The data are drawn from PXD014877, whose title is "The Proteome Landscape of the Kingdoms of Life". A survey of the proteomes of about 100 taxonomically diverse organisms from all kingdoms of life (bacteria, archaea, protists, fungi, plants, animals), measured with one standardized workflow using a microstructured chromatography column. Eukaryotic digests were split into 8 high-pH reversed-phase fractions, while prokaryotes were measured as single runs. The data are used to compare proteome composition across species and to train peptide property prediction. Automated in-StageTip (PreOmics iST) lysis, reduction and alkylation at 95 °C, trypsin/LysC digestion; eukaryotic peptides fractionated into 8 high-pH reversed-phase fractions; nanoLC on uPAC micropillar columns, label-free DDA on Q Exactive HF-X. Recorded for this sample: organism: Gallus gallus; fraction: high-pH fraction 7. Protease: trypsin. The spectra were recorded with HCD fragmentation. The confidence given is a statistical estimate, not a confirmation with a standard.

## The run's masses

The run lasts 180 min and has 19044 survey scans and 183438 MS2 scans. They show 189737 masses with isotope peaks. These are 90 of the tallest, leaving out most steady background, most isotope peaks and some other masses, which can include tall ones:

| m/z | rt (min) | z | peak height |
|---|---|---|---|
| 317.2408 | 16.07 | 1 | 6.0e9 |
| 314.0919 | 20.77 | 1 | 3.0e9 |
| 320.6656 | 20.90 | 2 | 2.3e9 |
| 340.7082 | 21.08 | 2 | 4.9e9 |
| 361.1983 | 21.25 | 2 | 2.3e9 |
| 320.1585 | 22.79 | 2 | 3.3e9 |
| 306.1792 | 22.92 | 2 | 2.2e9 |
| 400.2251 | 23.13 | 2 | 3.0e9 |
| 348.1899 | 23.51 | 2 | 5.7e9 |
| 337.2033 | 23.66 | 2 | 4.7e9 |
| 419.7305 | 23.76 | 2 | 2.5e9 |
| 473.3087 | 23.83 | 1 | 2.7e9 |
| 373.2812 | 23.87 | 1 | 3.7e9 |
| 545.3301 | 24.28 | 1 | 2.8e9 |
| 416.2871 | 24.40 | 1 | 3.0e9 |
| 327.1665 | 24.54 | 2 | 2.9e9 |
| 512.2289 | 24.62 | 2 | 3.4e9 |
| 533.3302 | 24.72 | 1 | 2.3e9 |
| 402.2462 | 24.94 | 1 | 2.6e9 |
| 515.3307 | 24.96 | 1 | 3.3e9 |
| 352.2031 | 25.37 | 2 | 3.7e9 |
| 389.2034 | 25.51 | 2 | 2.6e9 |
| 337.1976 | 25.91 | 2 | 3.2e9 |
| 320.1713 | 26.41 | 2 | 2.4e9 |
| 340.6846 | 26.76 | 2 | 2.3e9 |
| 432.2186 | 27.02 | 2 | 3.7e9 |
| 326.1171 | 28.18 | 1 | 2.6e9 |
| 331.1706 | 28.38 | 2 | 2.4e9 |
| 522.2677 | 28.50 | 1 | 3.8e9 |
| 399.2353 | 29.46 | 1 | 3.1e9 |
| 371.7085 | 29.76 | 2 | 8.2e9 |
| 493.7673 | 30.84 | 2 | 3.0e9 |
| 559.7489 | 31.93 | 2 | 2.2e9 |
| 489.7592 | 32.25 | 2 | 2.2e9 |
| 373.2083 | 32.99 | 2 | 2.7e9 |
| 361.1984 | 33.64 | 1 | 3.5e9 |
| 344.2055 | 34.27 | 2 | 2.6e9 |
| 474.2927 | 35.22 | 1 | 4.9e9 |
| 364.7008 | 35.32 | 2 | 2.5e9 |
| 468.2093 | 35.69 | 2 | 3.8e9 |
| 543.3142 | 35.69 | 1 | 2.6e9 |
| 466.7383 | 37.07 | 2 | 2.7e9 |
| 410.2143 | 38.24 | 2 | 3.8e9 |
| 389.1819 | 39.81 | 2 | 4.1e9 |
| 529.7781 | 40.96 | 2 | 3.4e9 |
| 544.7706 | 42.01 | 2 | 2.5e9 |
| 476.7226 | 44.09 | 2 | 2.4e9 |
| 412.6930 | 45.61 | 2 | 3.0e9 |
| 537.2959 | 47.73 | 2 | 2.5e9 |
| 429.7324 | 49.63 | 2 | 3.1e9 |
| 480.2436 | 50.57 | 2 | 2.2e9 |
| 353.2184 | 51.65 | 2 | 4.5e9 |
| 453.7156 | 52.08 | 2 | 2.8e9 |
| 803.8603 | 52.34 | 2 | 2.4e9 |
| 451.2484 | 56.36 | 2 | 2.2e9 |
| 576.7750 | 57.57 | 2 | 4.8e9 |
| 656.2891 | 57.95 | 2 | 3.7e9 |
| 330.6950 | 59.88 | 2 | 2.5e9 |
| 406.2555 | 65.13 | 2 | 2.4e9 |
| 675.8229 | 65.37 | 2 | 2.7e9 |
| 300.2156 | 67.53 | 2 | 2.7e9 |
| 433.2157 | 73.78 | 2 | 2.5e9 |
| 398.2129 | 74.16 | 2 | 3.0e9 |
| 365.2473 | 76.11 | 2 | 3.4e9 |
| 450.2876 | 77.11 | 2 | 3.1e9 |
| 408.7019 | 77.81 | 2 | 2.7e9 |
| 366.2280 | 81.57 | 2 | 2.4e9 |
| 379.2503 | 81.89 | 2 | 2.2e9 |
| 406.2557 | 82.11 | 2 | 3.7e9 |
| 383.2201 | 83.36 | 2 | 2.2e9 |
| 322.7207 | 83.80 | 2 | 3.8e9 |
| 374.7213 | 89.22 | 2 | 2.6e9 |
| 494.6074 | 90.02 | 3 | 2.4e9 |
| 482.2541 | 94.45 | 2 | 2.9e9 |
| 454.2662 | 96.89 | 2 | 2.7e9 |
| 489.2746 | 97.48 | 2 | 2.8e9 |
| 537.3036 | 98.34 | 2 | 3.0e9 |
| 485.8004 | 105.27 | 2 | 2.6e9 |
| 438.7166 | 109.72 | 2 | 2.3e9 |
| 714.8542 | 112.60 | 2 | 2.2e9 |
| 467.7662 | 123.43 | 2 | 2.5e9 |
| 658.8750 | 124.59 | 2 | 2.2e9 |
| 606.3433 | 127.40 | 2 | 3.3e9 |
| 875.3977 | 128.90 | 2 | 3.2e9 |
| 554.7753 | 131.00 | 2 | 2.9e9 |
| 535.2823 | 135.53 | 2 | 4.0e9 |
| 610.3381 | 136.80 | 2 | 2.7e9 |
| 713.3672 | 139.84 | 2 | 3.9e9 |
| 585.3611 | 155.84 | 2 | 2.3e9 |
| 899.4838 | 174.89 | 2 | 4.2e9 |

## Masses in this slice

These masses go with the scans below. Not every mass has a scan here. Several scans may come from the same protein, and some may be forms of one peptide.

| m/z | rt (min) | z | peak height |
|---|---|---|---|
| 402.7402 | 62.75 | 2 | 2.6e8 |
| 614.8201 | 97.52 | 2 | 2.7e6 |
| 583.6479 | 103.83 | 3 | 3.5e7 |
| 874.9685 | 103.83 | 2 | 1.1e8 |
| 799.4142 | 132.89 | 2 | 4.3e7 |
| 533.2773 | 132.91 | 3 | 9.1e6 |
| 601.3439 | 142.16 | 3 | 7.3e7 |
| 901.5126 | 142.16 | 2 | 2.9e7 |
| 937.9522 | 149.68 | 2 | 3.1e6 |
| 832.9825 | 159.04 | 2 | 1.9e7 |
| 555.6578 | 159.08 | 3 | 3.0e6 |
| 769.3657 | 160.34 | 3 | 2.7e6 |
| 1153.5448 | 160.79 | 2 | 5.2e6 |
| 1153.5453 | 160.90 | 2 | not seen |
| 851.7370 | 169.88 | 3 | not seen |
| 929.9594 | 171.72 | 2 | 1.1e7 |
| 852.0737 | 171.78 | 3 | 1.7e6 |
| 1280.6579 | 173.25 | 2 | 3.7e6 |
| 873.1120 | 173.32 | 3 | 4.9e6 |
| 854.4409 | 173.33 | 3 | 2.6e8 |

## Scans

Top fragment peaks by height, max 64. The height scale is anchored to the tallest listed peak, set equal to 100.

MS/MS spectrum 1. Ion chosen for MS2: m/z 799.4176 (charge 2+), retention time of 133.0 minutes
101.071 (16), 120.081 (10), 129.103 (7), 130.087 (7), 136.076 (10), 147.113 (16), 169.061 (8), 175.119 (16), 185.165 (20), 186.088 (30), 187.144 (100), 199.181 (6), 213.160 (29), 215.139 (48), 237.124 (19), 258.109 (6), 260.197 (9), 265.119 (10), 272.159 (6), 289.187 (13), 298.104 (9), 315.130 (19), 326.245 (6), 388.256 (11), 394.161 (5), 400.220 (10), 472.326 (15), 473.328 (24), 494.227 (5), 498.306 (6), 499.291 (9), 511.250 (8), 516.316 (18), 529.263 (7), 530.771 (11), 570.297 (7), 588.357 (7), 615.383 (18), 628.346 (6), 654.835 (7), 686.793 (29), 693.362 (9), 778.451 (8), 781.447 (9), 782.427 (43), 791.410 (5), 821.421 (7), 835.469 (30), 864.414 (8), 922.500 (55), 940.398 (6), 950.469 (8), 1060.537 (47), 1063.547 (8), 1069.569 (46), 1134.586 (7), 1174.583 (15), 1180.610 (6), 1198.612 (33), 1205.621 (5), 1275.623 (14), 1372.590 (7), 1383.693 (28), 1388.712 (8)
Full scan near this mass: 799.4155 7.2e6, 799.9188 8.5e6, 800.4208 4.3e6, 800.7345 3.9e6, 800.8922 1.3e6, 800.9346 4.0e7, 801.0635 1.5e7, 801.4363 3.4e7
Matches:
  TLGQEFSGYVQQIK - 99%
Protein: Fumarate hydratase, mitochondrial (FH, Q5ZLD1)
Annotated peaks:
| m/z | ion |
|---|---|
| 147.113 | y1 |
| 260.197 | y2 |
| 388.256 | y3 |
| 516.316 | y4 |
| 615.383 | y5 |
| 778.451 | y6 |
| 835.469 | y7 |
| 922.500 | y8 |
| 1069.569 | y9 |
| 1198.612 | y10 |
| 1383.693 | y12 |
| 215.139 | b2 |
| 272.159 | b3 |
| 400.220 | b4 |
| 529.263 | b5 |
| 129.103 | y1-H2O |
| 130.087 | y1-NH3 |
| 498.306 | y4-H2O |
| 499.291 | y4-NH3 |
| 1180.610 | y10-H2O |
| 654.835 | y11-H2O++ |
| 511.250 | b5-H2O |
| 187.144 | a2 |
| 186.088 | int(GQ) |
| 258.109 | int(QE) |
| 315.130 | int(GQE) |
| 101.071 | Q immonium |
| 120.081 | F immonium |
| 136.076 | Y immonium |

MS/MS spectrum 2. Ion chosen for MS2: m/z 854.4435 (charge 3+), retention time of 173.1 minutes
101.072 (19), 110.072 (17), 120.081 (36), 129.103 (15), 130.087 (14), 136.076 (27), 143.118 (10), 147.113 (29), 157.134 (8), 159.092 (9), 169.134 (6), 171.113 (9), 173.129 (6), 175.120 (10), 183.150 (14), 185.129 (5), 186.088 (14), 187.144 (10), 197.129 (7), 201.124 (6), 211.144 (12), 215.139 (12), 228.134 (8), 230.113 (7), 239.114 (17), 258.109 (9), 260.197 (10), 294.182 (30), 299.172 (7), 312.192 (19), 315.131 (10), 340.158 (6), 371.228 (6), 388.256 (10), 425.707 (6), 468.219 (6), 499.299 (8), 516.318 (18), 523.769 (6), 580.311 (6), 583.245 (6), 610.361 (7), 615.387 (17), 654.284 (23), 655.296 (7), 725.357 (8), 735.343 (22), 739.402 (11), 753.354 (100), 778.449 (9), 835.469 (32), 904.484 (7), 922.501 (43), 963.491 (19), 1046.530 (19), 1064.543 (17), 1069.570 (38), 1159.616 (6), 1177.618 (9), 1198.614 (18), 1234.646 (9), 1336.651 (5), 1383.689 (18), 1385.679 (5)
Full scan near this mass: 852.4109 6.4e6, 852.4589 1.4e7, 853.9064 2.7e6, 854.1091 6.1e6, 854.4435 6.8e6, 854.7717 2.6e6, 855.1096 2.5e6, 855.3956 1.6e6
Matches:
  THTQDAVPLTLGQEFSGYVQQIK via the M+1 peak - 99%
Protein: Fumarate hydratase, mitochondrial (FH, Q5ZLD1)
Annotated peaks:
| m/z | ion |
|---|---|
| 147.113 | y1 |
| 260.197 | y2 |
| 388.256 | y3 |
| 516.318 | y4 |
| 615.387 | y5 |
| 778.449 | y6 |
| 835.469 | y7 |
| 922.501 | y8 |
| 1069.570 | y9 |
| 1198.614 | y10 |
| 1383.689 | y12 |
| 904.484 | y16++ |
| 239.114 | b2 |
| 468.219 | b4 |
| 583.245 | b5 |
| 654.284 | b6 |
| 753.354 | b7 |
| 425.707 | b8++ |
| 963.491 | b9 |
| 1064.543 | b10 |
| 1177.618 | b11 |
| 1234.646 | b12 |
| 129.103 | y1-H2O |
| 130.087 | y1-NH3 |
| 371.228 | y3-NH3 |
| 735.343 | b7-H2O |
| 1046.530 | b10-H2O |
| 523.769 | b10-H2O++ |
| 1159.616 | b11-H2O |
| 580.311 | b11-H2O++ |
| 725.357 | a7 |
| 143.118 | int(AV-CO) |
| 169.134 | int(VP-CO) |
| 171.113 | int(AV) |
| 183.150 | int(PL-CO) |
| 186.088 | int(GQ) |
| 187.144 | int(LT-CO) |
| 197.129 | int(VP) |
| 211.144 | int(PL) |
| 215.139 | int(LT) |
| 228.134 | int(VQ) |
| 230.113 | int(TQ) |
| 258.109 | int(QE) |
| 294.182 | int(PLT-H2O) |
| 299.172 | int(LGQ) |
| 312.192 | int(PLT) |
| 315.131 | int(QDA) |
| 610.361 | int(PLTLGQ) |
| 101.072 | Q immonium |
| 110.072 | H immonium |
| 120.081 | F immonium |
| 136.076 | Y immonium |

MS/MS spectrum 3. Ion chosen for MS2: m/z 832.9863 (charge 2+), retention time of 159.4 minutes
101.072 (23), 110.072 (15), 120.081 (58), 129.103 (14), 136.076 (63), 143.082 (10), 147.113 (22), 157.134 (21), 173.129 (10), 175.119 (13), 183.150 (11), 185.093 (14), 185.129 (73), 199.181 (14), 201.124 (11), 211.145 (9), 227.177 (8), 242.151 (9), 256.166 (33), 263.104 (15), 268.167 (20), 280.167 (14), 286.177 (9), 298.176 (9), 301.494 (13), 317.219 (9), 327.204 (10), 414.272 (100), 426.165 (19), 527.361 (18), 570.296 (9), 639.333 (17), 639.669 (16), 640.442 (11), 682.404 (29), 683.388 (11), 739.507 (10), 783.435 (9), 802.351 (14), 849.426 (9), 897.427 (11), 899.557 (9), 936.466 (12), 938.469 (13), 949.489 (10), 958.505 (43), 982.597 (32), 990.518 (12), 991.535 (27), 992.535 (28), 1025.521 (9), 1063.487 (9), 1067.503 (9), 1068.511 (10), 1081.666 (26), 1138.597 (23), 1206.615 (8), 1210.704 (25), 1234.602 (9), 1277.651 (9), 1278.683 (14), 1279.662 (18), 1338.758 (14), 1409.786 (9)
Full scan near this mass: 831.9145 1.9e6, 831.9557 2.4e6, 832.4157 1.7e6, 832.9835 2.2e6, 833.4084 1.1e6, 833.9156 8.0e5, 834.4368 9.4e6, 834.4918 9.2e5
Matches:
  IAAAQEVNEVLLPGLK - 99%
Protein: Fumarate hydratase, mitochondrial (FH, Q5ZLD1)
Annotated peaks:
| m/z | ion |
|---|---|
| 147.113 | y1 |
| 317.219 | y3 |
| 414.272 | y4 |
| 527.361 | y5 |
| 640.442 | y6 |
| 739.507 | y7 |
| 982.597 | y9 |
| 1081.666 | y10 |
| 1210.704 | y11 |
| 1338.758 | y12 |
| 1409.786 | y13 |
| 185.129 | b2 |
| 256.166 | b3 |
| 327.204 | b4 |
| 1025.521 | b10 |
| 129.103 | y1-H2O |
| 157.134 | a2 |
| 268.167 | int(LPG) |
| 101.072 | Q immonium |

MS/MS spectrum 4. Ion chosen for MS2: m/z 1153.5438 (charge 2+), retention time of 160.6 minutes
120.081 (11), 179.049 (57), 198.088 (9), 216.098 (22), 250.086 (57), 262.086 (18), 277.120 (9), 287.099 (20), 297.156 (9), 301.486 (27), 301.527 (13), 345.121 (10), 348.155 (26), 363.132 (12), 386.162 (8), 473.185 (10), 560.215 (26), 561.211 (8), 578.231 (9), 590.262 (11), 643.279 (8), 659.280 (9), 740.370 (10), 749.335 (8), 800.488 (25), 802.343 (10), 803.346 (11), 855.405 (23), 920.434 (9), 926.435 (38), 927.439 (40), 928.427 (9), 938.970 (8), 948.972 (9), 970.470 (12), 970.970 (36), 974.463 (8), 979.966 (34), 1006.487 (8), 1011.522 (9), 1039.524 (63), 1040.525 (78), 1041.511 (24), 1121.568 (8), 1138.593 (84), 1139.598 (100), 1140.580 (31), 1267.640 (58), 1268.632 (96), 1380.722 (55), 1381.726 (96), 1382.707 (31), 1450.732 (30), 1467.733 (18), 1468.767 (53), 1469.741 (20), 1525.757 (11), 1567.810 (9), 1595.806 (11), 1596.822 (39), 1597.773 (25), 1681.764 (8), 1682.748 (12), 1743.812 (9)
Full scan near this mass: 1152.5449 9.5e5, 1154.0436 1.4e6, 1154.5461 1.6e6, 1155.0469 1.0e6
Matches:
  FEALAAHDALVELSGAM[Oxidation]NTVAC[Carbamidomethyl] - 99%
Protein: Fumarate hydratase, mitochondrial (FH, Q5ZLD1)
Annotated peaks:
| m/z | ion |
|---|---|
| 179.049 | y1 |
| 250.086 | y2 |
| 979.966 | y19++ |
| 277.120 | b2 |
| 348.155 | b3 |
| 740.370 | b7 |
| 855.405 | b8 |
| 926.435 | b9 |
| 1039.524 | b10 |
| 1138.593 | b11 |
| 1267.640 | b12 |
| 1380.722 | b13 |
| 1467.733 | b14 |
| 1595.806 | b16 |
| 1006.487 | y20-H2O++ |
| 920.434 | b18-NH3++ |
| 970.470 | b19-H2O++ |
| 970.970 | b19-NH3++ |
| 1011.522 | a10 |
| 1567.810 | a16 |
| 198.088 | int(SGA-H2O) |
| 216.098 | int(SGA) |
| 345.121 | int(M[Oxidation]NT-H2O) |
| 363.132 | int(M[Oxidation]NT) |
| 120.081 | F immonium |
| 927.439 | b9 M+1 |
| 1040.525 | b10 M+1 |
| 1139.598 | b11 M+1 |

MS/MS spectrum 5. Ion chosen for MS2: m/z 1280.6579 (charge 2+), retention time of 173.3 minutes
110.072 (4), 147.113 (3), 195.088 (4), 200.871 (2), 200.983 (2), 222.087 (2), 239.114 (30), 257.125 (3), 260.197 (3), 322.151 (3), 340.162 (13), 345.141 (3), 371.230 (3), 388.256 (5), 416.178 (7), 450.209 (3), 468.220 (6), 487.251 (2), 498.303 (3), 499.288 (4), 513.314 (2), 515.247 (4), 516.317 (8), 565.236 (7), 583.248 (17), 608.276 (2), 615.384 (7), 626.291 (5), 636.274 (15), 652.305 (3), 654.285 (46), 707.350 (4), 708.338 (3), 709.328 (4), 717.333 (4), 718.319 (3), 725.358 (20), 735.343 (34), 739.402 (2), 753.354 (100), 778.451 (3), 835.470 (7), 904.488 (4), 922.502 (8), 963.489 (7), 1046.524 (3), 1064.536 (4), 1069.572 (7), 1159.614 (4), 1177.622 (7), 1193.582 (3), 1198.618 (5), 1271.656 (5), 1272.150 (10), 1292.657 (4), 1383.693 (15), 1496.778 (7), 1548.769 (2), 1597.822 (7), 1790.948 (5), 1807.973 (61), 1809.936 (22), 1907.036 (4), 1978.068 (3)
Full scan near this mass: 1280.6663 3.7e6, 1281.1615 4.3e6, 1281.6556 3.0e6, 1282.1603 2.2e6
Against scan 1, the neutral mass is about 962.48 Da heavier. The peaks in common include scan 1's y4, y5, y6, y7, y8, y9, y10 and y12. Shifted by that mass: scan 1's b2 to 1177.622 (b11 here).
Matches:
  THTQDAVPLTLGQEFSGYVQQIK - 99%
Protein: Fumarate hydratase, mitochondrial (FH, Q5ZLD1)
Annotated peaks:
| m/z | ion |
|---|---|
| 147.113 | y1 |
| 260.197 | y2 |
| 388.256 | y3 |
| 516.317 | y4 |
| 615.384 | y5 |
| 778.451 | y6 |
| 835.470 | y7 |
| 922.502 | y8 |
| 1069.572 | y9 |
| 1198.618 | y10 |
| 1383.693 | y12 |
| 1496.778 | y13 |
| 1597.822 | y14 |
| 1807.973 | y16 |
| 904.488 | y16++ |
| 1907.036 | y17 |
| 1978.068 | y18 |
| 239.114 | b2 |
| 340.162 | b3 |
| 468.220 | b4 |
| 583.248 | b5 |
| 654.285 | b6 |
| 753.354 | b7 |
| 963.489 | b9 |
| 1064.536 | b10 |
| 1177.622 | b11 |
| 371.230 | y3-NH3 |
| 498.303 | y4-H2O |
| 499.288 | y4-NH3 |
| 1790.948 | y16-NH3 |
| 322.151 | b3-H2O |
| 450.209 | b4-H2O |
| 565.236 | b5-H2O |
| 636.274 | b6-H2O |
| 735.343 | b7-H2O |
| 1046.524 | b10-H2O |
| 1159.614 | b11-H2O |
| 626.291 | a6 |
| 725.358 | a7 |
| 1271.656 | precursor-H2O++ |
| 1272.150 | precursor-NH3++ |
| 257.125 | int(QQ) |
| 345.141 | int(TQD) |
| 416.178 | int(TQDA) |
| 110.072 | H immonium |

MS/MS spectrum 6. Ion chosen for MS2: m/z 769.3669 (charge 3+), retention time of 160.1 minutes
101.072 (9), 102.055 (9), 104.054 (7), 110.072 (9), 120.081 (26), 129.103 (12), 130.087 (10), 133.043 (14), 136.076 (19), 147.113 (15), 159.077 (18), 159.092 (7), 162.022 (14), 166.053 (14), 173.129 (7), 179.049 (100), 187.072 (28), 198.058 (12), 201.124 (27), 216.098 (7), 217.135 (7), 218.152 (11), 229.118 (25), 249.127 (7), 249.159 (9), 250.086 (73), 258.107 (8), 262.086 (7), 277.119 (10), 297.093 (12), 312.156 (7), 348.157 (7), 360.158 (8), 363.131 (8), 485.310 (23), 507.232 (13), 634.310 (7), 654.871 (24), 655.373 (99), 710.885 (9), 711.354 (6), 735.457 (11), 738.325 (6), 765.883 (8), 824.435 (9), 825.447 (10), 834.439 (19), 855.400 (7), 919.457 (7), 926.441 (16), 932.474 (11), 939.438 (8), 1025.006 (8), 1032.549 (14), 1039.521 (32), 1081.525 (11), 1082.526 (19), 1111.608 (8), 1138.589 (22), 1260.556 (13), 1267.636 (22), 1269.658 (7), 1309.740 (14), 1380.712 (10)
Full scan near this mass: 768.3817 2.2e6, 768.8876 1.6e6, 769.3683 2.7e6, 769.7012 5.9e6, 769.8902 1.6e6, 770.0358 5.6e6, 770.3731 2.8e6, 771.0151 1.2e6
Same neutral mass as scan 4, in a different charge state. The peaks in common include that scan's b8, b9, b10, b11, b12, b13, y1 and y2.
Matches:
  FEALAAHDALVELSGAM[Oxidation]NTVAC[Carbamidomethyl] - 90%
Protein: Fumarate hydratase, mitochondrial (FH, Q5ZLD1)
Annotated peaks:
| m/z | ion |
|---|---|
| 179.049 | y1 |
| 250.086 | y2 |
| 277.119 | b2 |
| 348.157 | b3 |
| 855.400 | b8 |
| 926.441 | b9 |
| 1039.521 | b10 |
| 1138.589 | b11 |
| 1267.636 | b12 |
| 1380.712 | b13 |
| 249.127 | a2 |
| 216.098 | int(SGA) |
| 363.131 | int(M[Oxidation]NT) |
| 102.055 | E immonium |
| 104.054 | M immonium |
| 110.072 | H immonium |
| 120.081 | F immonium |
| 133.043 | C(cam) immonium |

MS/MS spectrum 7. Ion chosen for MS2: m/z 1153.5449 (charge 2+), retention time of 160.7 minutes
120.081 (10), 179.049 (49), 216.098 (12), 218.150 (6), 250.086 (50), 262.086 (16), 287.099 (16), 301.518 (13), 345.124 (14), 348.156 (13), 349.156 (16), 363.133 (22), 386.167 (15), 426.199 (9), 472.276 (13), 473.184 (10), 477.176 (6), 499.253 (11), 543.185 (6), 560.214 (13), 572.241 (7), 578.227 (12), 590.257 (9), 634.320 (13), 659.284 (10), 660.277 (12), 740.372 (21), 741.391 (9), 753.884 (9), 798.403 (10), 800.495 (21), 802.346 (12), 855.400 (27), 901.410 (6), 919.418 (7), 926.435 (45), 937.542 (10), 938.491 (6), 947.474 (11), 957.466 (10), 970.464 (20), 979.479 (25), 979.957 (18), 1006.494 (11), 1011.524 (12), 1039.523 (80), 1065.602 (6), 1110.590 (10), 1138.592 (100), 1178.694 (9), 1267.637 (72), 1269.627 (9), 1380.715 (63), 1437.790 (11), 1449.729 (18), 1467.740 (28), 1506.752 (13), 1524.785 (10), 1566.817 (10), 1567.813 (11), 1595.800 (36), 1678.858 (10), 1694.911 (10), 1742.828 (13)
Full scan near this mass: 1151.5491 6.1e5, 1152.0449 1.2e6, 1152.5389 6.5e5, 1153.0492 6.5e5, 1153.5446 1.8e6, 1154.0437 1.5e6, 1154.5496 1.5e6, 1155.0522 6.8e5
Same precursor as scan 4 and at about the same time. The peaks in common include that scan's b11, b12, b13, b14, b16, y1, y2 and y19++.
Matches:
  FEALAAHDALVELSGAM[Oxidation]NTVAC[Carbamidomethyl] - 99%
Protein: Fumarate hydratase, mitochondrial (FH, Q5ZLD1)
Annotated peaks:
| m/z | ion |
|---|---|
| 179.049 | y1 |
| 250.086 | y2 |
| 349.156 | y3 |
| 979.957 | y19++ |
| 348.156 | b3 |
| 740.372 | b7 |
| 855.400 | b8 |
| 926.435 | b9 |
| 1039.523 | b10 |
| 1138.592 | b11 |
| 1267.637 | b12 |
| 634.320 | b12++ |
| 1380.715 | b13 |
| 1467.740 | b14 |
| 1524.785 | b15 |
| 1595.800 | b16 |
| 798.403 | b16++ |
| 1742.828 | b17 |
| 979.479 | b19++ |
| 1006.494 | y20-H2O++ |
| 1449.729 | b14-H2O |
| 1506.752 | b15-H2O |
| 753.884 | b15-H2O++ |
| 970.464 | b19-H2O++ |
| 1011.524 | a10 |
| 1110.590 | a11 |
| 1567.813 | a16 |
| 216.098 | int(NT) |
| 262.086 | int(M[Oxidation]N) |
| 345.124 | int(M[Oxidation]NT-H2O) |
| 363.133 | int(M[Oxidation]NT) |
| 120.081 | F immonium |

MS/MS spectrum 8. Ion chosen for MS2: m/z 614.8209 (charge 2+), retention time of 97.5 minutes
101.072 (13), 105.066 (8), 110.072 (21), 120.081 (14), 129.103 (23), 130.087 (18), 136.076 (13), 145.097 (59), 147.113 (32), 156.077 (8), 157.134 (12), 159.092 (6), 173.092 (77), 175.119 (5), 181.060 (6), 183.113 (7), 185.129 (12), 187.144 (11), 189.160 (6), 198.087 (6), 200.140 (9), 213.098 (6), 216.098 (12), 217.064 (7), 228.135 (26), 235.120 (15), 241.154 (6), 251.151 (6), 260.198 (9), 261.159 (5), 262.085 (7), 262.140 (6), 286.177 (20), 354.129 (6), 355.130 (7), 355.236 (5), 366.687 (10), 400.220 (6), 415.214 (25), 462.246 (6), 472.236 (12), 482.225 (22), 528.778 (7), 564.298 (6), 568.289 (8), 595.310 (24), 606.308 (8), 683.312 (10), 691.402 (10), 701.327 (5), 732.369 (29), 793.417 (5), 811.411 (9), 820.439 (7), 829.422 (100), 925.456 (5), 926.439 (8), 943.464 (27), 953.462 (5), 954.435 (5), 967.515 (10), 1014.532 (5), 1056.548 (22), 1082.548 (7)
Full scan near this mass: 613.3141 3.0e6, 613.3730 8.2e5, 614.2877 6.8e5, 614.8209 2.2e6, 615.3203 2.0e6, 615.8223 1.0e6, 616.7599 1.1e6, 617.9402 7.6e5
Matches:
  TALNPHIGYDK - 99%
Protein: Fumarate hydratase, mitochondrial (FH, Q5ZLD1)
Annotated peaks:
| m/z | ion |
|---|---|
| 147.113 | y1 |
| 262.140 | y2 |
| 482.225 | y4 |
| 595.310 | y5 |
| 732.369 | y6 |
| 366.687 | y6++ |
| 829.422 | y7 |
| 415.214 | y7++ |
| 943.464 | y8 |
| 472.236 | y8++ |
| 1056.548 | y9 |
| 528.778 | y9++ |
| 564.298 | y10++ |
| 173.092 | b2 |
| 286.177 | b3 |
| 400.220 | b4 |
| 129.103 | y1-H2O |
| 130.087 | y1-NH3 |
| 811.411 | y7-H2O |
| 925.456 | y8-H2O |
| 926.439 | y8-NH3 |
| 145.097 | a2 |
| 606.308 | precursor-NH3++ |
| 157.134 | int(AL-CO) |
| 185.129 | int(AL) |
| 200.140 | int(LN-CO) |
| 228.135 | int(LN) |
| 235.120 | int(PH) |
| 251.151 | int(HI) |
| 462.246 | int(LNPH) |
| 568.289 | int(PHIGY) |
| 683.312 | int(PHIGYD) |
| 110.072 | H immonium |
| 136.076 | Y immonium |

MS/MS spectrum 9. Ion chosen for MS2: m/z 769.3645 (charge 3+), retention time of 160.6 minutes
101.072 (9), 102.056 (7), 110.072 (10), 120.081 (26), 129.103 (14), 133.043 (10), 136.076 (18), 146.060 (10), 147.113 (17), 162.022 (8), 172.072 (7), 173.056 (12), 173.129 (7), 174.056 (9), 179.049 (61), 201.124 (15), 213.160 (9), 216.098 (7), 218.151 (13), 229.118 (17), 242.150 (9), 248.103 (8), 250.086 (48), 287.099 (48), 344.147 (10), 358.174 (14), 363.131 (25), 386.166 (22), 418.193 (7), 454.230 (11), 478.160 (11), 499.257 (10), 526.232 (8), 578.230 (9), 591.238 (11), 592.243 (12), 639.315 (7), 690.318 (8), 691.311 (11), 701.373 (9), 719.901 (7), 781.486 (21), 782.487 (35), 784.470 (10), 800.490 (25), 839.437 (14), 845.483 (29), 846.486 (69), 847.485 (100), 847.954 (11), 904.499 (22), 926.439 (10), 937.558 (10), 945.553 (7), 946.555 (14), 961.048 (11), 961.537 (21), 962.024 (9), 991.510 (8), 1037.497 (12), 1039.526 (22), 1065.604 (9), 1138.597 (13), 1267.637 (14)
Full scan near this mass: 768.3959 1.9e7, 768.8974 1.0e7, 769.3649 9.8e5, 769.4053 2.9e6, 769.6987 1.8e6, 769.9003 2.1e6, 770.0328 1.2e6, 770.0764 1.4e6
Same neutral mass as scan 4, at another charge and at about the same time. Shared peaks include scan 4's b9, b10, b11, b12, y1 and y2.
Matches:
  FEALAAHDALVELSGAM[Oxidation]NTVAC[Carbamidomethyl] - 90%
Protein: Fumarate hydratase, mitochondrial (FH, Q5ZLD1)
Annotated peaks:
| m/z | ion |
|---|---|
| 179.049 | y1 |
| 250.086 | y2 |
| 926.439 | b9 |
| 1039.526 | b10 |
| 1138.597 | b11 |
| 1267.637 | b12 |
| 102.056 | E immonium |
| 110.072 | H immonium |
| 120.081 | F immonium |
| 133.043 | C(cam) immonium |

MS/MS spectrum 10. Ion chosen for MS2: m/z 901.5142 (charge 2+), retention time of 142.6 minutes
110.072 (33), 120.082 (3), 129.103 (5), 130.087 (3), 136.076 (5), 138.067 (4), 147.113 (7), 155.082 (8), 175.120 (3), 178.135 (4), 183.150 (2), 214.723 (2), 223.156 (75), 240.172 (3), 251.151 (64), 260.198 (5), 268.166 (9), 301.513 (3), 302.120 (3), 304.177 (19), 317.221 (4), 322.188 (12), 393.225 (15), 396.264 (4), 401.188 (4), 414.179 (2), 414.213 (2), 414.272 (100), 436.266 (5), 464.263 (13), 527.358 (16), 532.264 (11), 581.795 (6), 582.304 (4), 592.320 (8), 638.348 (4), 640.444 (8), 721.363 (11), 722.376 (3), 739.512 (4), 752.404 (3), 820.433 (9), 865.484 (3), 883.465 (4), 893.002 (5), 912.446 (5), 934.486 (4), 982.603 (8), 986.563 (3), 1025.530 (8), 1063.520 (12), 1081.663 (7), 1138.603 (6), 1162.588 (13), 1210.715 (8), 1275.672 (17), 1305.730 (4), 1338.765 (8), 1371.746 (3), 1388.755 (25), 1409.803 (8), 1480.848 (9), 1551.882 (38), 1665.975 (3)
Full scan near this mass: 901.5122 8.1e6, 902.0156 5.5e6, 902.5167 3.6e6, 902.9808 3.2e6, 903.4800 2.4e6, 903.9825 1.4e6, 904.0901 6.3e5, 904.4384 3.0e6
Relative to scan 3, the neutral mass is about 137.06 Da heavier. Shared peaks include that scan's y5, y6, y7, y9, y10, y11, y12 and y13. Shifted by that mass: that scan's b2 to 322.188 (b3 here), b3 to 393.225 (b4 here), b4 to 464.263 (b5 here), b10 to 1162.588 (b11 here).
Matches:
  HIAAAQEVNEVLLPGLK - 99%
Protein: Fumarate hydratase, mitochondrial (FH, Q5ZLD1)
Annotated peaks:
| m/z | ion |
|---|---|
| 147.113 | y1 |
| 260.198 | y2 |
| 317.221 | y3 |
| 414.272 | y4 |
| 527.358 | y5 |
| 640.444 | y6 |
| 739.512 | y7 |
| 982.603 | y9 |
| 1081.663 | y10 |
| 1210.715 | y11 |
| 1338.765 | y12 |
| 1409.803 | y13 |
| 1480.848 | y14 |
| 1551.882 | y15 |
| 251.151 | b2 |
| 322.188 | b3 |
| 393.225 | b4 |
| 464.263 | b5 |
| 592.320 | b6 |
| 721.363 | b7 |
| 820.433 | b8 |
| 934.486 | b9 |
| 1063.520 | b10 |
| 532.264 | b10++ |
| 1162.588 | b11 |
| 581.795 | b11++ |
| 1275.672 | b12 |
| 1388.755 | b13 |
| 129.103 | y1-H2O |
| 130.087 | y1-NH3 |
| 396.264 | y4-H2O |
| 304.177 | b3-H2O |
| 223.156 | a2 |
| 436.266 | a5 |
| 893.002 | precursor-NH3++ |
| 155.082 | int(PG) |
| 268.166 | int(LPG) |
| 110.072 | H immonium |

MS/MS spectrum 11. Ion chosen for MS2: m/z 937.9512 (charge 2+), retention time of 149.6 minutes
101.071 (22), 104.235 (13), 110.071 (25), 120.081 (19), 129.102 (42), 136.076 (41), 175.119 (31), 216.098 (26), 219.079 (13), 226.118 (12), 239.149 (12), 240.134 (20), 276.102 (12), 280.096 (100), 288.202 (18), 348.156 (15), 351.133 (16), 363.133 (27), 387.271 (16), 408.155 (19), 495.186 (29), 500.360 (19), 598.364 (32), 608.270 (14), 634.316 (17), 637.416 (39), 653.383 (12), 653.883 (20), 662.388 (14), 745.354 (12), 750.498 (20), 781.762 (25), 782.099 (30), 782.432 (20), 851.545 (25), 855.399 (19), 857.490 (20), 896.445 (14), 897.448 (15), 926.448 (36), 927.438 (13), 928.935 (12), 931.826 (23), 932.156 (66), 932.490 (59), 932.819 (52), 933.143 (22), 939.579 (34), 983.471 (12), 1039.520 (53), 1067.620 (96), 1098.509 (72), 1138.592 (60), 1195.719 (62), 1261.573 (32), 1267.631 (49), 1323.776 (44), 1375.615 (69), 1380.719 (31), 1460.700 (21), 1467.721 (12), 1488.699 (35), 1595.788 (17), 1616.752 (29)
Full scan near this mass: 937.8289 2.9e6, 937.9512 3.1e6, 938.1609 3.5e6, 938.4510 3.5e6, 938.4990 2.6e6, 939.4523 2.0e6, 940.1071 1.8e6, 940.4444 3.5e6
Relative to scan 9, the neutral mass is about 431.18 Da lighter. Shared peaks include scan 9's b10, b11 and b12.
Matches:
  FEALAAHDALVELSGAM[Oxidation]N - 99%
Protein: Fumarate hydratase, mitochondrial (FH, Q5ZLD1)
Annotated peaks:
| m/z | ion |
|---|---|
| 280.096 | y2 |
| 351.133 | y3 |
| 408.155 | y4 |
| 495.186 | y5 |
| 608.270 | y6 |
| 348.156 | b3 |
| 855.399 | b8 |
| 1039.520 | b10 |
| 1138.592 | b11 |
| 1267.631 | b12 |
| 634.316 | b12++ |
| 1380.719 | b13 |
| 216.098 | y2-CH4SO |
| 276.102 | int(GAM[Oxidation]) |
| 363.133 | int(SGAM[Oxidation]) |
| 110.071 | H immonium |
| 120.081 | F immonium |

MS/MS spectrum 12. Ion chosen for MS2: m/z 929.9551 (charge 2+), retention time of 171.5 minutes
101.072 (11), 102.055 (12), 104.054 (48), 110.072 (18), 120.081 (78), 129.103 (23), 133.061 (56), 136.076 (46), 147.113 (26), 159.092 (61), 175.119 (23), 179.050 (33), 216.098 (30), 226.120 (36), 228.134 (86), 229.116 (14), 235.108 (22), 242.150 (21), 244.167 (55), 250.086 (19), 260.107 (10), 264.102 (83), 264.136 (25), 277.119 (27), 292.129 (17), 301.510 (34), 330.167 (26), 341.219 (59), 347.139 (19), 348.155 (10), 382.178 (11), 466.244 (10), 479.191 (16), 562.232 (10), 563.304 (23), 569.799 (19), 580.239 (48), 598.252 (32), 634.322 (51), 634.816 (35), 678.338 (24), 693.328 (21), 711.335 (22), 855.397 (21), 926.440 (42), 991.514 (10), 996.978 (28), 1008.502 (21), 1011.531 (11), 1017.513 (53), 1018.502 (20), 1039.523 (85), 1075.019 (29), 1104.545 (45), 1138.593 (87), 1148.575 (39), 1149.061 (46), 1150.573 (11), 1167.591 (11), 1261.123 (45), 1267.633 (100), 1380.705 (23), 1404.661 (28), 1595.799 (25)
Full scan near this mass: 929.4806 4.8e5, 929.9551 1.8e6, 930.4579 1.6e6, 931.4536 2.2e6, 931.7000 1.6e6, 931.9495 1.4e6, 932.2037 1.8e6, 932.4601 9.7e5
Compared with scan 11, the neutral mass is about 15.99 Da lighter. The peaks in common include that scan's b3, b8, b10, b11, b12, b12++ and b13. Shifted by that mass: that scan's y2 to 264.102, y5 to 479.191.
Matches:
  FEALAAHDALVELSGAMN - 99%
Protein: Fumarate hydratase, mitochondrial (FH, Q5ZLD1)
Annotated peaks:
| m/z | ion |
|---|---|
| 133.061 | y1 |
| 264.102 | y2 |
| 479.191 | y5 |
| 277.119 | b2 |
| 348.155 | b3 |
| 855.397 | b8 |
| 926.440 | b9 |
| 1039.523 | b10 |
| 1138.593 | b11 |
| 569.799 | b11++ |
| 1267.633 | b12 |
| 634.322 | b12++ |
| 1380.705 | b13 |
| 1595.799 | b16 |
| 1011.531 | a10 |
| 216.098 | int(SGA) |
| 260.107 | int(GAM) |
| 330.167 | int(ELS) |
| 347.139 | int(SGAM) |
| 102.055 | E immonium |
| 104.054 | M immonium |
| 110.072 | H immonium |
| 120.081 | F immonium |

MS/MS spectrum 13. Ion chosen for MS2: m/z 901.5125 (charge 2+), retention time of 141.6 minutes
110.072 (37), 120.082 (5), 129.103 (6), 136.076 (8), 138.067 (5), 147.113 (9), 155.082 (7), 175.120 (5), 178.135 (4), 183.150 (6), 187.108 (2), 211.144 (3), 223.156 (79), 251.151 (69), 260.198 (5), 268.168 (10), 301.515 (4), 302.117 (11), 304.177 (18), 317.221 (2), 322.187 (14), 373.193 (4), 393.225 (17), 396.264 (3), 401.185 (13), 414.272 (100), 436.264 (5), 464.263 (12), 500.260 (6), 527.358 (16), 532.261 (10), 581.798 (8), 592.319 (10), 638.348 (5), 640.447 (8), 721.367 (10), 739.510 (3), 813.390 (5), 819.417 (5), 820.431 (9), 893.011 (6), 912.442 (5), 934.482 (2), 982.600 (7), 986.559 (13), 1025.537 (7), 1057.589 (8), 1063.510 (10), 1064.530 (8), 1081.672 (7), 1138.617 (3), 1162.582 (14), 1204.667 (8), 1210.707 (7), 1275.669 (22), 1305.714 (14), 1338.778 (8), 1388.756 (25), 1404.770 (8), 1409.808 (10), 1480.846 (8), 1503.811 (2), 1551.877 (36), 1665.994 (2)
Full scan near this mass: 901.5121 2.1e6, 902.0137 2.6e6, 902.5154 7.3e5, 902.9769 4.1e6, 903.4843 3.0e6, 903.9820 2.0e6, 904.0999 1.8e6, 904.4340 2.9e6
Same precursor as scan 10. Shared peaks include scan 10's y7, y9, y10, y11, y12, y13, y14 and y15.
Matches:
  HIAAAQEVNEVLLPGLK - 99%
Protein: Fumarate hydratase, mitochondrial (FH, Q5ZLD1)
Annotated peaks:
| m/z | ion |
|---|---|
| 147.113 | y1 |
| 260.198 | y2 |
| 317.221 | y3 |
| 414.272 | y4 |
| 527.358 | y5 |
| 640.447 | y6 |
| 739.510 | y7 |
| 982.600 | y9 |
| 1081.672 | y10 |
| 1210.707 | y11 |
| 1338.778 | y12 |
| 1409.808 | y13 |
| 1480.846 | y14 |
| 1551.877 | y15 |
| 251.151 | b2 |
| 322.187 | b3 |
| 393.225 | b4 |
| 464.263 | b5 |
| 592.319 | b6 |
| 721.367 | b7 |
| 820.431 | b8 |
| 934.482 | b9 |
| 1063.510 | b10 |
| 532.261 | b10++ |
| 1162.582 | b11 |
| 581.798 | b11++ |
| 1275.669 | b12 |
| 638.348 | b12++ |
| 1388.756 | b13 |
| 129.103 | y1-H2O |
| 396.264 | y4-H2O |
| 304.177 | b3-H2O |
| 223.156 | a2 |
| 893.011 | precursor-NH3++ |
| 155.082 | int(PG) |
| 183.150 | int(LP-CO) |
| 211.144 | int(LP) |
| 268.168 | int(LPG) |
| 110.072 | H immonium |

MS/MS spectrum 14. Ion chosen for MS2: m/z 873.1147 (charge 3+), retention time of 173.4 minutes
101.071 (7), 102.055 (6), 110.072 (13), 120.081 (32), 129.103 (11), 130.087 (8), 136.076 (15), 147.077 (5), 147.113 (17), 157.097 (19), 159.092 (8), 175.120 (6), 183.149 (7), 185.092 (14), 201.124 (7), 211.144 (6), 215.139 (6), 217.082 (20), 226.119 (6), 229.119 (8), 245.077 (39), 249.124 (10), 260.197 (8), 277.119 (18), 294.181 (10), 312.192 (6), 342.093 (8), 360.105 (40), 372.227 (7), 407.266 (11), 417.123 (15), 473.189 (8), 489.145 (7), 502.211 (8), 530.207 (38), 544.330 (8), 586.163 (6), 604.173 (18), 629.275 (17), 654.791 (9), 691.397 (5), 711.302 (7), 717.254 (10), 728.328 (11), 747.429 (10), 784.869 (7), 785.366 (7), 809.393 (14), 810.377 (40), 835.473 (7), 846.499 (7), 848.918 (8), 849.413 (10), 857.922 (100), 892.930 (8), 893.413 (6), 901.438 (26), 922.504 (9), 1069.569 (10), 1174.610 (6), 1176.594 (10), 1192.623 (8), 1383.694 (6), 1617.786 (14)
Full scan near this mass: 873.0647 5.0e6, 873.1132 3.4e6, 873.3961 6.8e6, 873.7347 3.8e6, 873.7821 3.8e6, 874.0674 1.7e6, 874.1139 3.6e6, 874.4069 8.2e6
Matches:
  TH[Carbamidomethyl]TQDAVPLTLGQEFSGYVQQIK - 20%
  [Carbamidomethyl]-THTQDAVPLTLGQEFSGYVQQIK - 15%
Protein: Fumarate hydratase, mitochondrial (FH, Q5ZLD1), if the peptide is right
Annotated peaks under the best match:
| m/z | ion |
|---|---|
| 147.113 | y1 |
| 260.197 | y2 |
| 835.473 | y7 |
| 922.504 | y8 |
| 1069.569 | y9 |
| 1383.694 | y12 |
| 711.302 | b6 |
| 810.377 | b7 |
| 129.103 | y1-H2O |
| 130.087 | y1-NH3 |
| 101.071 | Q immonium |
| 102.055 | E immonium |
| 110.072 | H immonium |
| 120.081 | F immonium |
| 136.076 | Y immonium |

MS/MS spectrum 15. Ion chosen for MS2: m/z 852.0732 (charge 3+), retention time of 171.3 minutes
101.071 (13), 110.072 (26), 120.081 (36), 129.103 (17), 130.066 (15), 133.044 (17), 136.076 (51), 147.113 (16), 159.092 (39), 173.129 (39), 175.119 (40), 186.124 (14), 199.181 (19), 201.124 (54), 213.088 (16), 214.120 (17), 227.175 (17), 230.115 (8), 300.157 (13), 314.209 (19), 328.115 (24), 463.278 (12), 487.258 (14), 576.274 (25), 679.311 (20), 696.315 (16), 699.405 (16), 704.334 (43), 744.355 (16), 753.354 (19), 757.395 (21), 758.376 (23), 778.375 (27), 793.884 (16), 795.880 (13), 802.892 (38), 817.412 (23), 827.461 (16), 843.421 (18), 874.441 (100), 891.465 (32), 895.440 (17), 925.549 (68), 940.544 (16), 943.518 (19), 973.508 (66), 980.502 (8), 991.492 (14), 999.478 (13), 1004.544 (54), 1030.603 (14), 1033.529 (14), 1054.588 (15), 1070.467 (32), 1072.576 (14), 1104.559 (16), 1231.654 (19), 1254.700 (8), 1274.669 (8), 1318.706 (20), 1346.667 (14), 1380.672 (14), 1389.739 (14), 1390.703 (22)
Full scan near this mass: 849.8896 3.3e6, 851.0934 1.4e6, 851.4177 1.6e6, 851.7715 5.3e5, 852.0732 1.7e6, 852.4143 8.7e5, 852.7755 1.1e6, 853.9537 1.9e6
Matches:
  LLGDVC[Carbamidomethyl]VSFTDNC[Carbamidomethyl]VVGIQANTDR via the M+1 peak - 98%
Protein: Fumarate hydratase, mitochondrial (FH, Q5ZLD1)
Annotated peaks:
| m/z | ion |
|---|---|
| 175.119 | y1 |
| 576.274 | y5 |
| 704.334 | y6 |
| 817.412 | y7 |
| 874.441 | y8 |
| 973.508 | y9 |
| 487.258 | y9++ |
| 1072.576 | y10 |
| 227.175 | b2 |
| 757.395 | b7 |
| 991.492 | b9 |
| 199.181 | a2 |
| 101.071 | Q immonium |
| 120.081 | F immonium |
| 133.044 | C(cam) immonium |

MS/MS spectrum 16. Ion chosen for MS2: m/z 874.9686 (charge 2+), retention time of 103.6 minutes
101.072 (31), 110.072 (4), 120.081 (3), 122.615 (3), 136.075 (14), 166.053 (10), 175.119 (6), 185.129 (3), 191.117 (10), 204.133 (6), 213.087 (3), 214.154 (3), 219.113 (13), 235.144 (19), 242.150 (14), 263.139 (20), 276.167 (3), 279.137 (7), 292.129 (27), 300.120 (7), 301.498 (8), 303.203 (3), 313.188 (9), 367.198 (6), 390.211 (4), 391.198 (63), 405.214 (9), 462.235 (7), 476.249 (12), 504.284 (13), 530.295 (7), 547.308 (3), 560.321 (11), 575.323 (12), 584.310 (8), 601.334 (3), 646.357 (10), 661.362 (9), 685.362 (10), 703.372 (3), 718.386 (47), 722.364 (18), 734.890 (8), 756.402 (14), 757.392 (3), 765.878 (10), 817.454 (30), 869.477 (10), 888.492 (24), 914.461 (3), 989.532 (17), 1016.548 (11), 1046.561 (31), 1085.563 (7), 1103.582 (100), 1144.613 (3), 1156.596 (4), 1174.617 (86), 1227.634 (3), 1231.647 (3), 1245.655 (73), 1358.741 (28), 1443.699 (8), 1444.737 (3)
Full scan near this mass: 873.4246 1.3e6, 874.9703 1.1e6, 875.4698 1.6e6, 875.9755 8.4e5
Matches:
  VYQLAAGGTAVGTGLNTR - 99%
Protein: Fumarate hydratase, mitochondrial (FH, Q5ZLD1)
Annotated peaks:
| m/z | ion |
|---|---|
| 175.119 | y1 |
| 276.167 | y2 |
| 390.211 | y3 |
| 560.321 | y5 |
| 661.362 | y6 |
| 718.386 | y7 |
| 817.454 | y8 |
| 888.492 | y9 |
| 989.532 | y10 |
| 1046.561 | y11 |
| 1103.582 | y12 |
| 1174.617 | y13 |
| 1245.655 | y14 |
| 1358.741 | y15 |
| 263.139 | b2 |
| 391.198 | b3 |
| 504.284 | b4 |
| 575.323 | b5 |
| 646.357 | b6 |
| 703.372 | b7 |
| 1085.563 | y12-H2O |
| 685.362 | b7-H2O |
| 235.144 | a2 |
| 185.129 | int(LA) |
| 214.154 | int(QL-CO) |
| 242.150 | int(QL) |
| 292.129 | int(YQ) |
| 313.188 | int(QLA) |
| 405.214 | int(YQL) |
| 476.249 | int(YQLA) |
| 101.072 | Q immonium |
| 136.075 | Y immonium |

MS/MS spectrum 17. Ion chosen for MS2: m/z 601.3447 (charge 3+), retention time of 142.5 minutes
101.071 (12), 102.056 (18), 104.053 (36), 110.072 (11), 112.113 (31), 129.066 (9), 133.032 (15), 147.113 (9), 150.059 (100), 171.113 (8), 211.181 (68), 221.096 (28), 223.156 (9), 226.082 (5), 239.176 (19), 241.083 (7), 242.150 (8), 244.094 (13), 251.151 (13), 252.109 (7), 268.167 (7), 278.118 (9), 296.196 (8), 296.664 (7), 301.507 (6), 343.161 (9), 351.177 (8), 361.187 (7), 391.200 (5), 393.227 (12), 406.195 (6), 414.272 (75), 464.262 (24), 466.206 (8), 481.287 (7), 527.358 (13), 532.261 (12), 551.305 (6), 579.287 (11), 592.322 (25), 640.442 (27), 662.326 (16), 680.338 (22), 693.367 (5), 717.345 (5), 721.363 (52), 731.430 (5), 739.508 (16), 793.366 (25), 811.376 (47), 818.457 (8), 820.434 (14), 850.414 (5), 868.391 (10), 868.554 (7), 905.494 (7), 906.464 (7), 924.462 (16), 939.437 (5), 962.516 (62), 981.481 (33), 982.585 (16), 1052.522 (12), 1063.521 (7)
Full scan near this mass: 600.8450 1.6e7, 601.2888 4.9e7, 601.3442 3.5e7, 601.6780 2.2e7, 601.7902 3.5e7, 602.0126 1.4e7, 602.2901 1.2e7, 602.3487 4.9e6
Same neutral mass as scan 10, in a different charge state and at about the same time. Shared peaks include that scan's b8, b10, b10++, y1, y4, y5, y6 and y7.
Matches:
  HIAAAQEVNEVLLPGLK - 99%
Protein: Fumarate hydratase, mitochondrial (FH, Q5ZLD1)
Annotated peaks:
| m/z | ion |
|---|---|
| 147.113 | y1 |
| 414.272 | y4 |
| 527.358 | y5 |
| 640.442 | y6 |
| 739.508 | y7 |
| 868.554 | y8 |
| 251.151 | b2 |
| 393.227 | b4 |
| 464.262 | b5 |
| 592.322 | b6 |
| 296.664 | b6++ |
| 721.363 | b7 |
| 361.187 | b7++ |
| 820.434 | b8 |
| 1063.521 | b10 |
| 532.261 | b10++ |
| 223.156 | a2 |
| 693.367 | a7 |
| 268.167 | int(LPG) |
| 343.161 | int(EVN) |
| 101.071 | Q immonium |
| 102.056 | E immonium |
| 110.072 | H immonium |

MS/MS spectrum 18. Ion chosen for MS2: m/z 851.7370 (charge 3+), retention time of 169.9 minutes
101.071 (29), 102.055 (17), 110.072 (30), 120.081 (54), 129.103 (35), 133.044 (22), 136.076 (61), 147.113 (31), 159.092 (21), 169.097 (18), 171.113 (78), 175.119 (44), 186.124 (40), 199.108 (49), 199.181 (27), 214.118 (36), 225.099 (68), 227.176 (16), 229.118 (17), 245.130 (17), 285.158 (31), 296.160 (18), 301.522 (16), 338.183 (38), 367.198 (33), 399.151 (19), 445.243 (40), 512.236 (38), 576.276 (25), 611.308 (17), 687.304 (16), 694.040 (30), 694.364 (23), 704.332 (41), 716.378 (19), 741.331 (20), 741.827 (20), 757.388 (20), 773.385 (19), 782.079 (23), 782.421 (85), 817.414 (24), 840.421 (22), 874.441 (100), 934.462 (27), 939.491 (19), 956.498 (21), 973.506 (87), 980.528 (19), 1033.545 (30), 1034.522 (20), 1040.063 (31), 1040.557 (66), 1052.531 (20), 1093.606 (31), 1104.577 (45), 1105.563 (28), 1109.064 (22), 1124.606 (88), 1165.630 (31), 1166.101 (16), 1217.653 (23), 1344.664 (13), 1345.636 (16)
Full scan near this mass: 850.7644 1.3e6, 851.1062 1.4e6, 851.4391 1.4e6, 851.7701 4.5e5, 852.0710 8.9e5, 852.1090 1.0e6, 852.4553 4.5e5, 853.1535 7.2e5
Matches:
  LLGDVC[Carbamidomethyl]VSFTDNC[Carbamidomethyl]VVGIQANTDR - 90%
Protein: Fumarate hydratase, mitochondrial (FH, Q5ZLD1)
Annotated peaks:
| m/z | ion |
|---|---|
| 175.119 | y1 |
| 576.276 | y5 |
| 704.332 | y6 |
| 817.414 | y7 |
| 874.441 | y8 |
| 973.506 | y9 |
| 227.176 | b2 |
| 757.388 | b7 |
| 687.304 | y6-NH3 |
| 199.181 | a2 |
| 101.071 | Q immonium |
| 120.081 | F immonium |
| 133.044 | C(cam) immonium |

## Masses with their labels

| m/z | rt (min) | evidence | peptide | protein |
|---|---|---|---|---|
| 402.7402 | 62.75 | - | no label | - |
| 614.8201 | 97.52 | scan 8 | TALNPHIGYDK | Fumarate hydratase, mitochondrial (Q5ZLD1) |
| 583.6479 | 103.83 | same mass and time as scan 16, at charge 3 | VYQLAAGGTAVGTGLNTR | Fumarate hydratase, mitochondrial (Q5ZLD1) |
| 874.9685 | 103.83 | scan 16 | VYQLAAGGTAVGTGLNTR | Fumarate hydratase, mitochondrial (Q5ZLD1) |
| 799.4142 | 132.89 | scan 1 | TLGQEFSGYVQQIK | Fumarate hydratase, mitochondrial (Q5ZLD1) |
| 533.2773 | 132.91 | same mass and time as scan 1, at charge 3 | TLGQEFSGYVQQIK | Fumarate hydratase, mitochondrial (Q5ZLD1) |
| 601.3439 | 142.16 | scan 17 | HIAAAQEVNEVLLPGLK | Fumarate hydratase, mitochondrial (Q5ZLD1) |
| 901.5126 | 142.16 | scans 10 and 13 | HIAAAQEVNEVLLPGLK | Fumarate hydratase, mitochondrial (Q5ZLD1) |
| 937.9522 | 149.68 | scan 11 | FEALAAHDALVELSGAM[Oxidation]N | Fumarate hydratase, mitochondrial (Q5ZLD1) |
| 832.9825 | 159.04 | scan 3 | IAAAQEVNEVLLPGLK | Fumarate hydratase, mitochondrial (Q5ZLD1) |
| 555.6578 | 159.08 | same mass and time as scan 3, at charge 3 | IAAAQEVNEVLLPGLK | Fumarate hydratase, mitochondrial (Q5ZLD1) |
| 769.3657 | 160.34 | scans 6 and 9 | FEALAAHDALVELSGAM[Oxidation]NTVAC[Carbamidomethyl] | Fumarate hydratase, mitochondrial (Q5ZLD1) |
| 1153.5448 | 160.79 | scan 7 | FEALAAHDALVELSGAM[Oxidation]NTVAC[Carbamidomethyl] | Fumarate hydratase, mitochondrial (Q5ZLD1) |
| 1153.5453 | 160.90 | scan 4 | FEALAAHDALVELSGAM[Oxidation]NTVAC[Carbamidomethyl] | Fumarate hydratase, mitochondrial (Q5ZLD1) |
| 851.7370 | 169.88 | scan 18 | LLGDVC[Carbamidomethyl]VSFTDNC[Carbamidomethyl]VVGIQANTDR | Fumarate hydratase, mitochondrial (Q5ZLD1) |
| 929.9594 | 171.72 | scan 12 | FEALAAHDALVELSGAMN | Fumarate hydratase, mitochondrial (Q5ZLD1) |
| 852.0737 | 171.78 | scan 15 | LLGDVC[Carbamidomethyl]VSFTDNC[Carbamidomethyl]VVGIQANTDR via the M+1 peak | Fumarate hydratase, mitochondrial (Q5ZLD1) |
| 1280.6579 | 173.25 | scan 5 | THTQDAVPLTLGQEFSGYVQQIK | Fumarate hydratase, mitochondrial (Q5ZLD1) |
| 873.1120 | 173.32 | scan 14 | TH[Carbamidomethyl]TQDAVPLTLGQEFSGYVQQIK (only a guess) | Fumarate hydratase, mitochondrial (Q5ZLD1), if the peptide is right |
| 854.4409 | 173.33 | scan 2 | THTQDAVPLTLGQEFSGYVQQIK via the M+1 peak | Fumarate hydratase, mitochondrial (Q5ZLD1) |

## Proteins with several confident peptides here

- Scans 1, 2, 3, 4, 5, 6, 7, 8, 9, 10, 11, 12, 13, 15, 16, 17 and 18: 9 peptides of Fumarate hydratase, mitochondrial (FH, Q5ZLD1). These scans cover residues 193-209, 231-253, 266-283, 309-330, 419-441 and 454-464 of its 507 residues. Scan 14 may belong here too.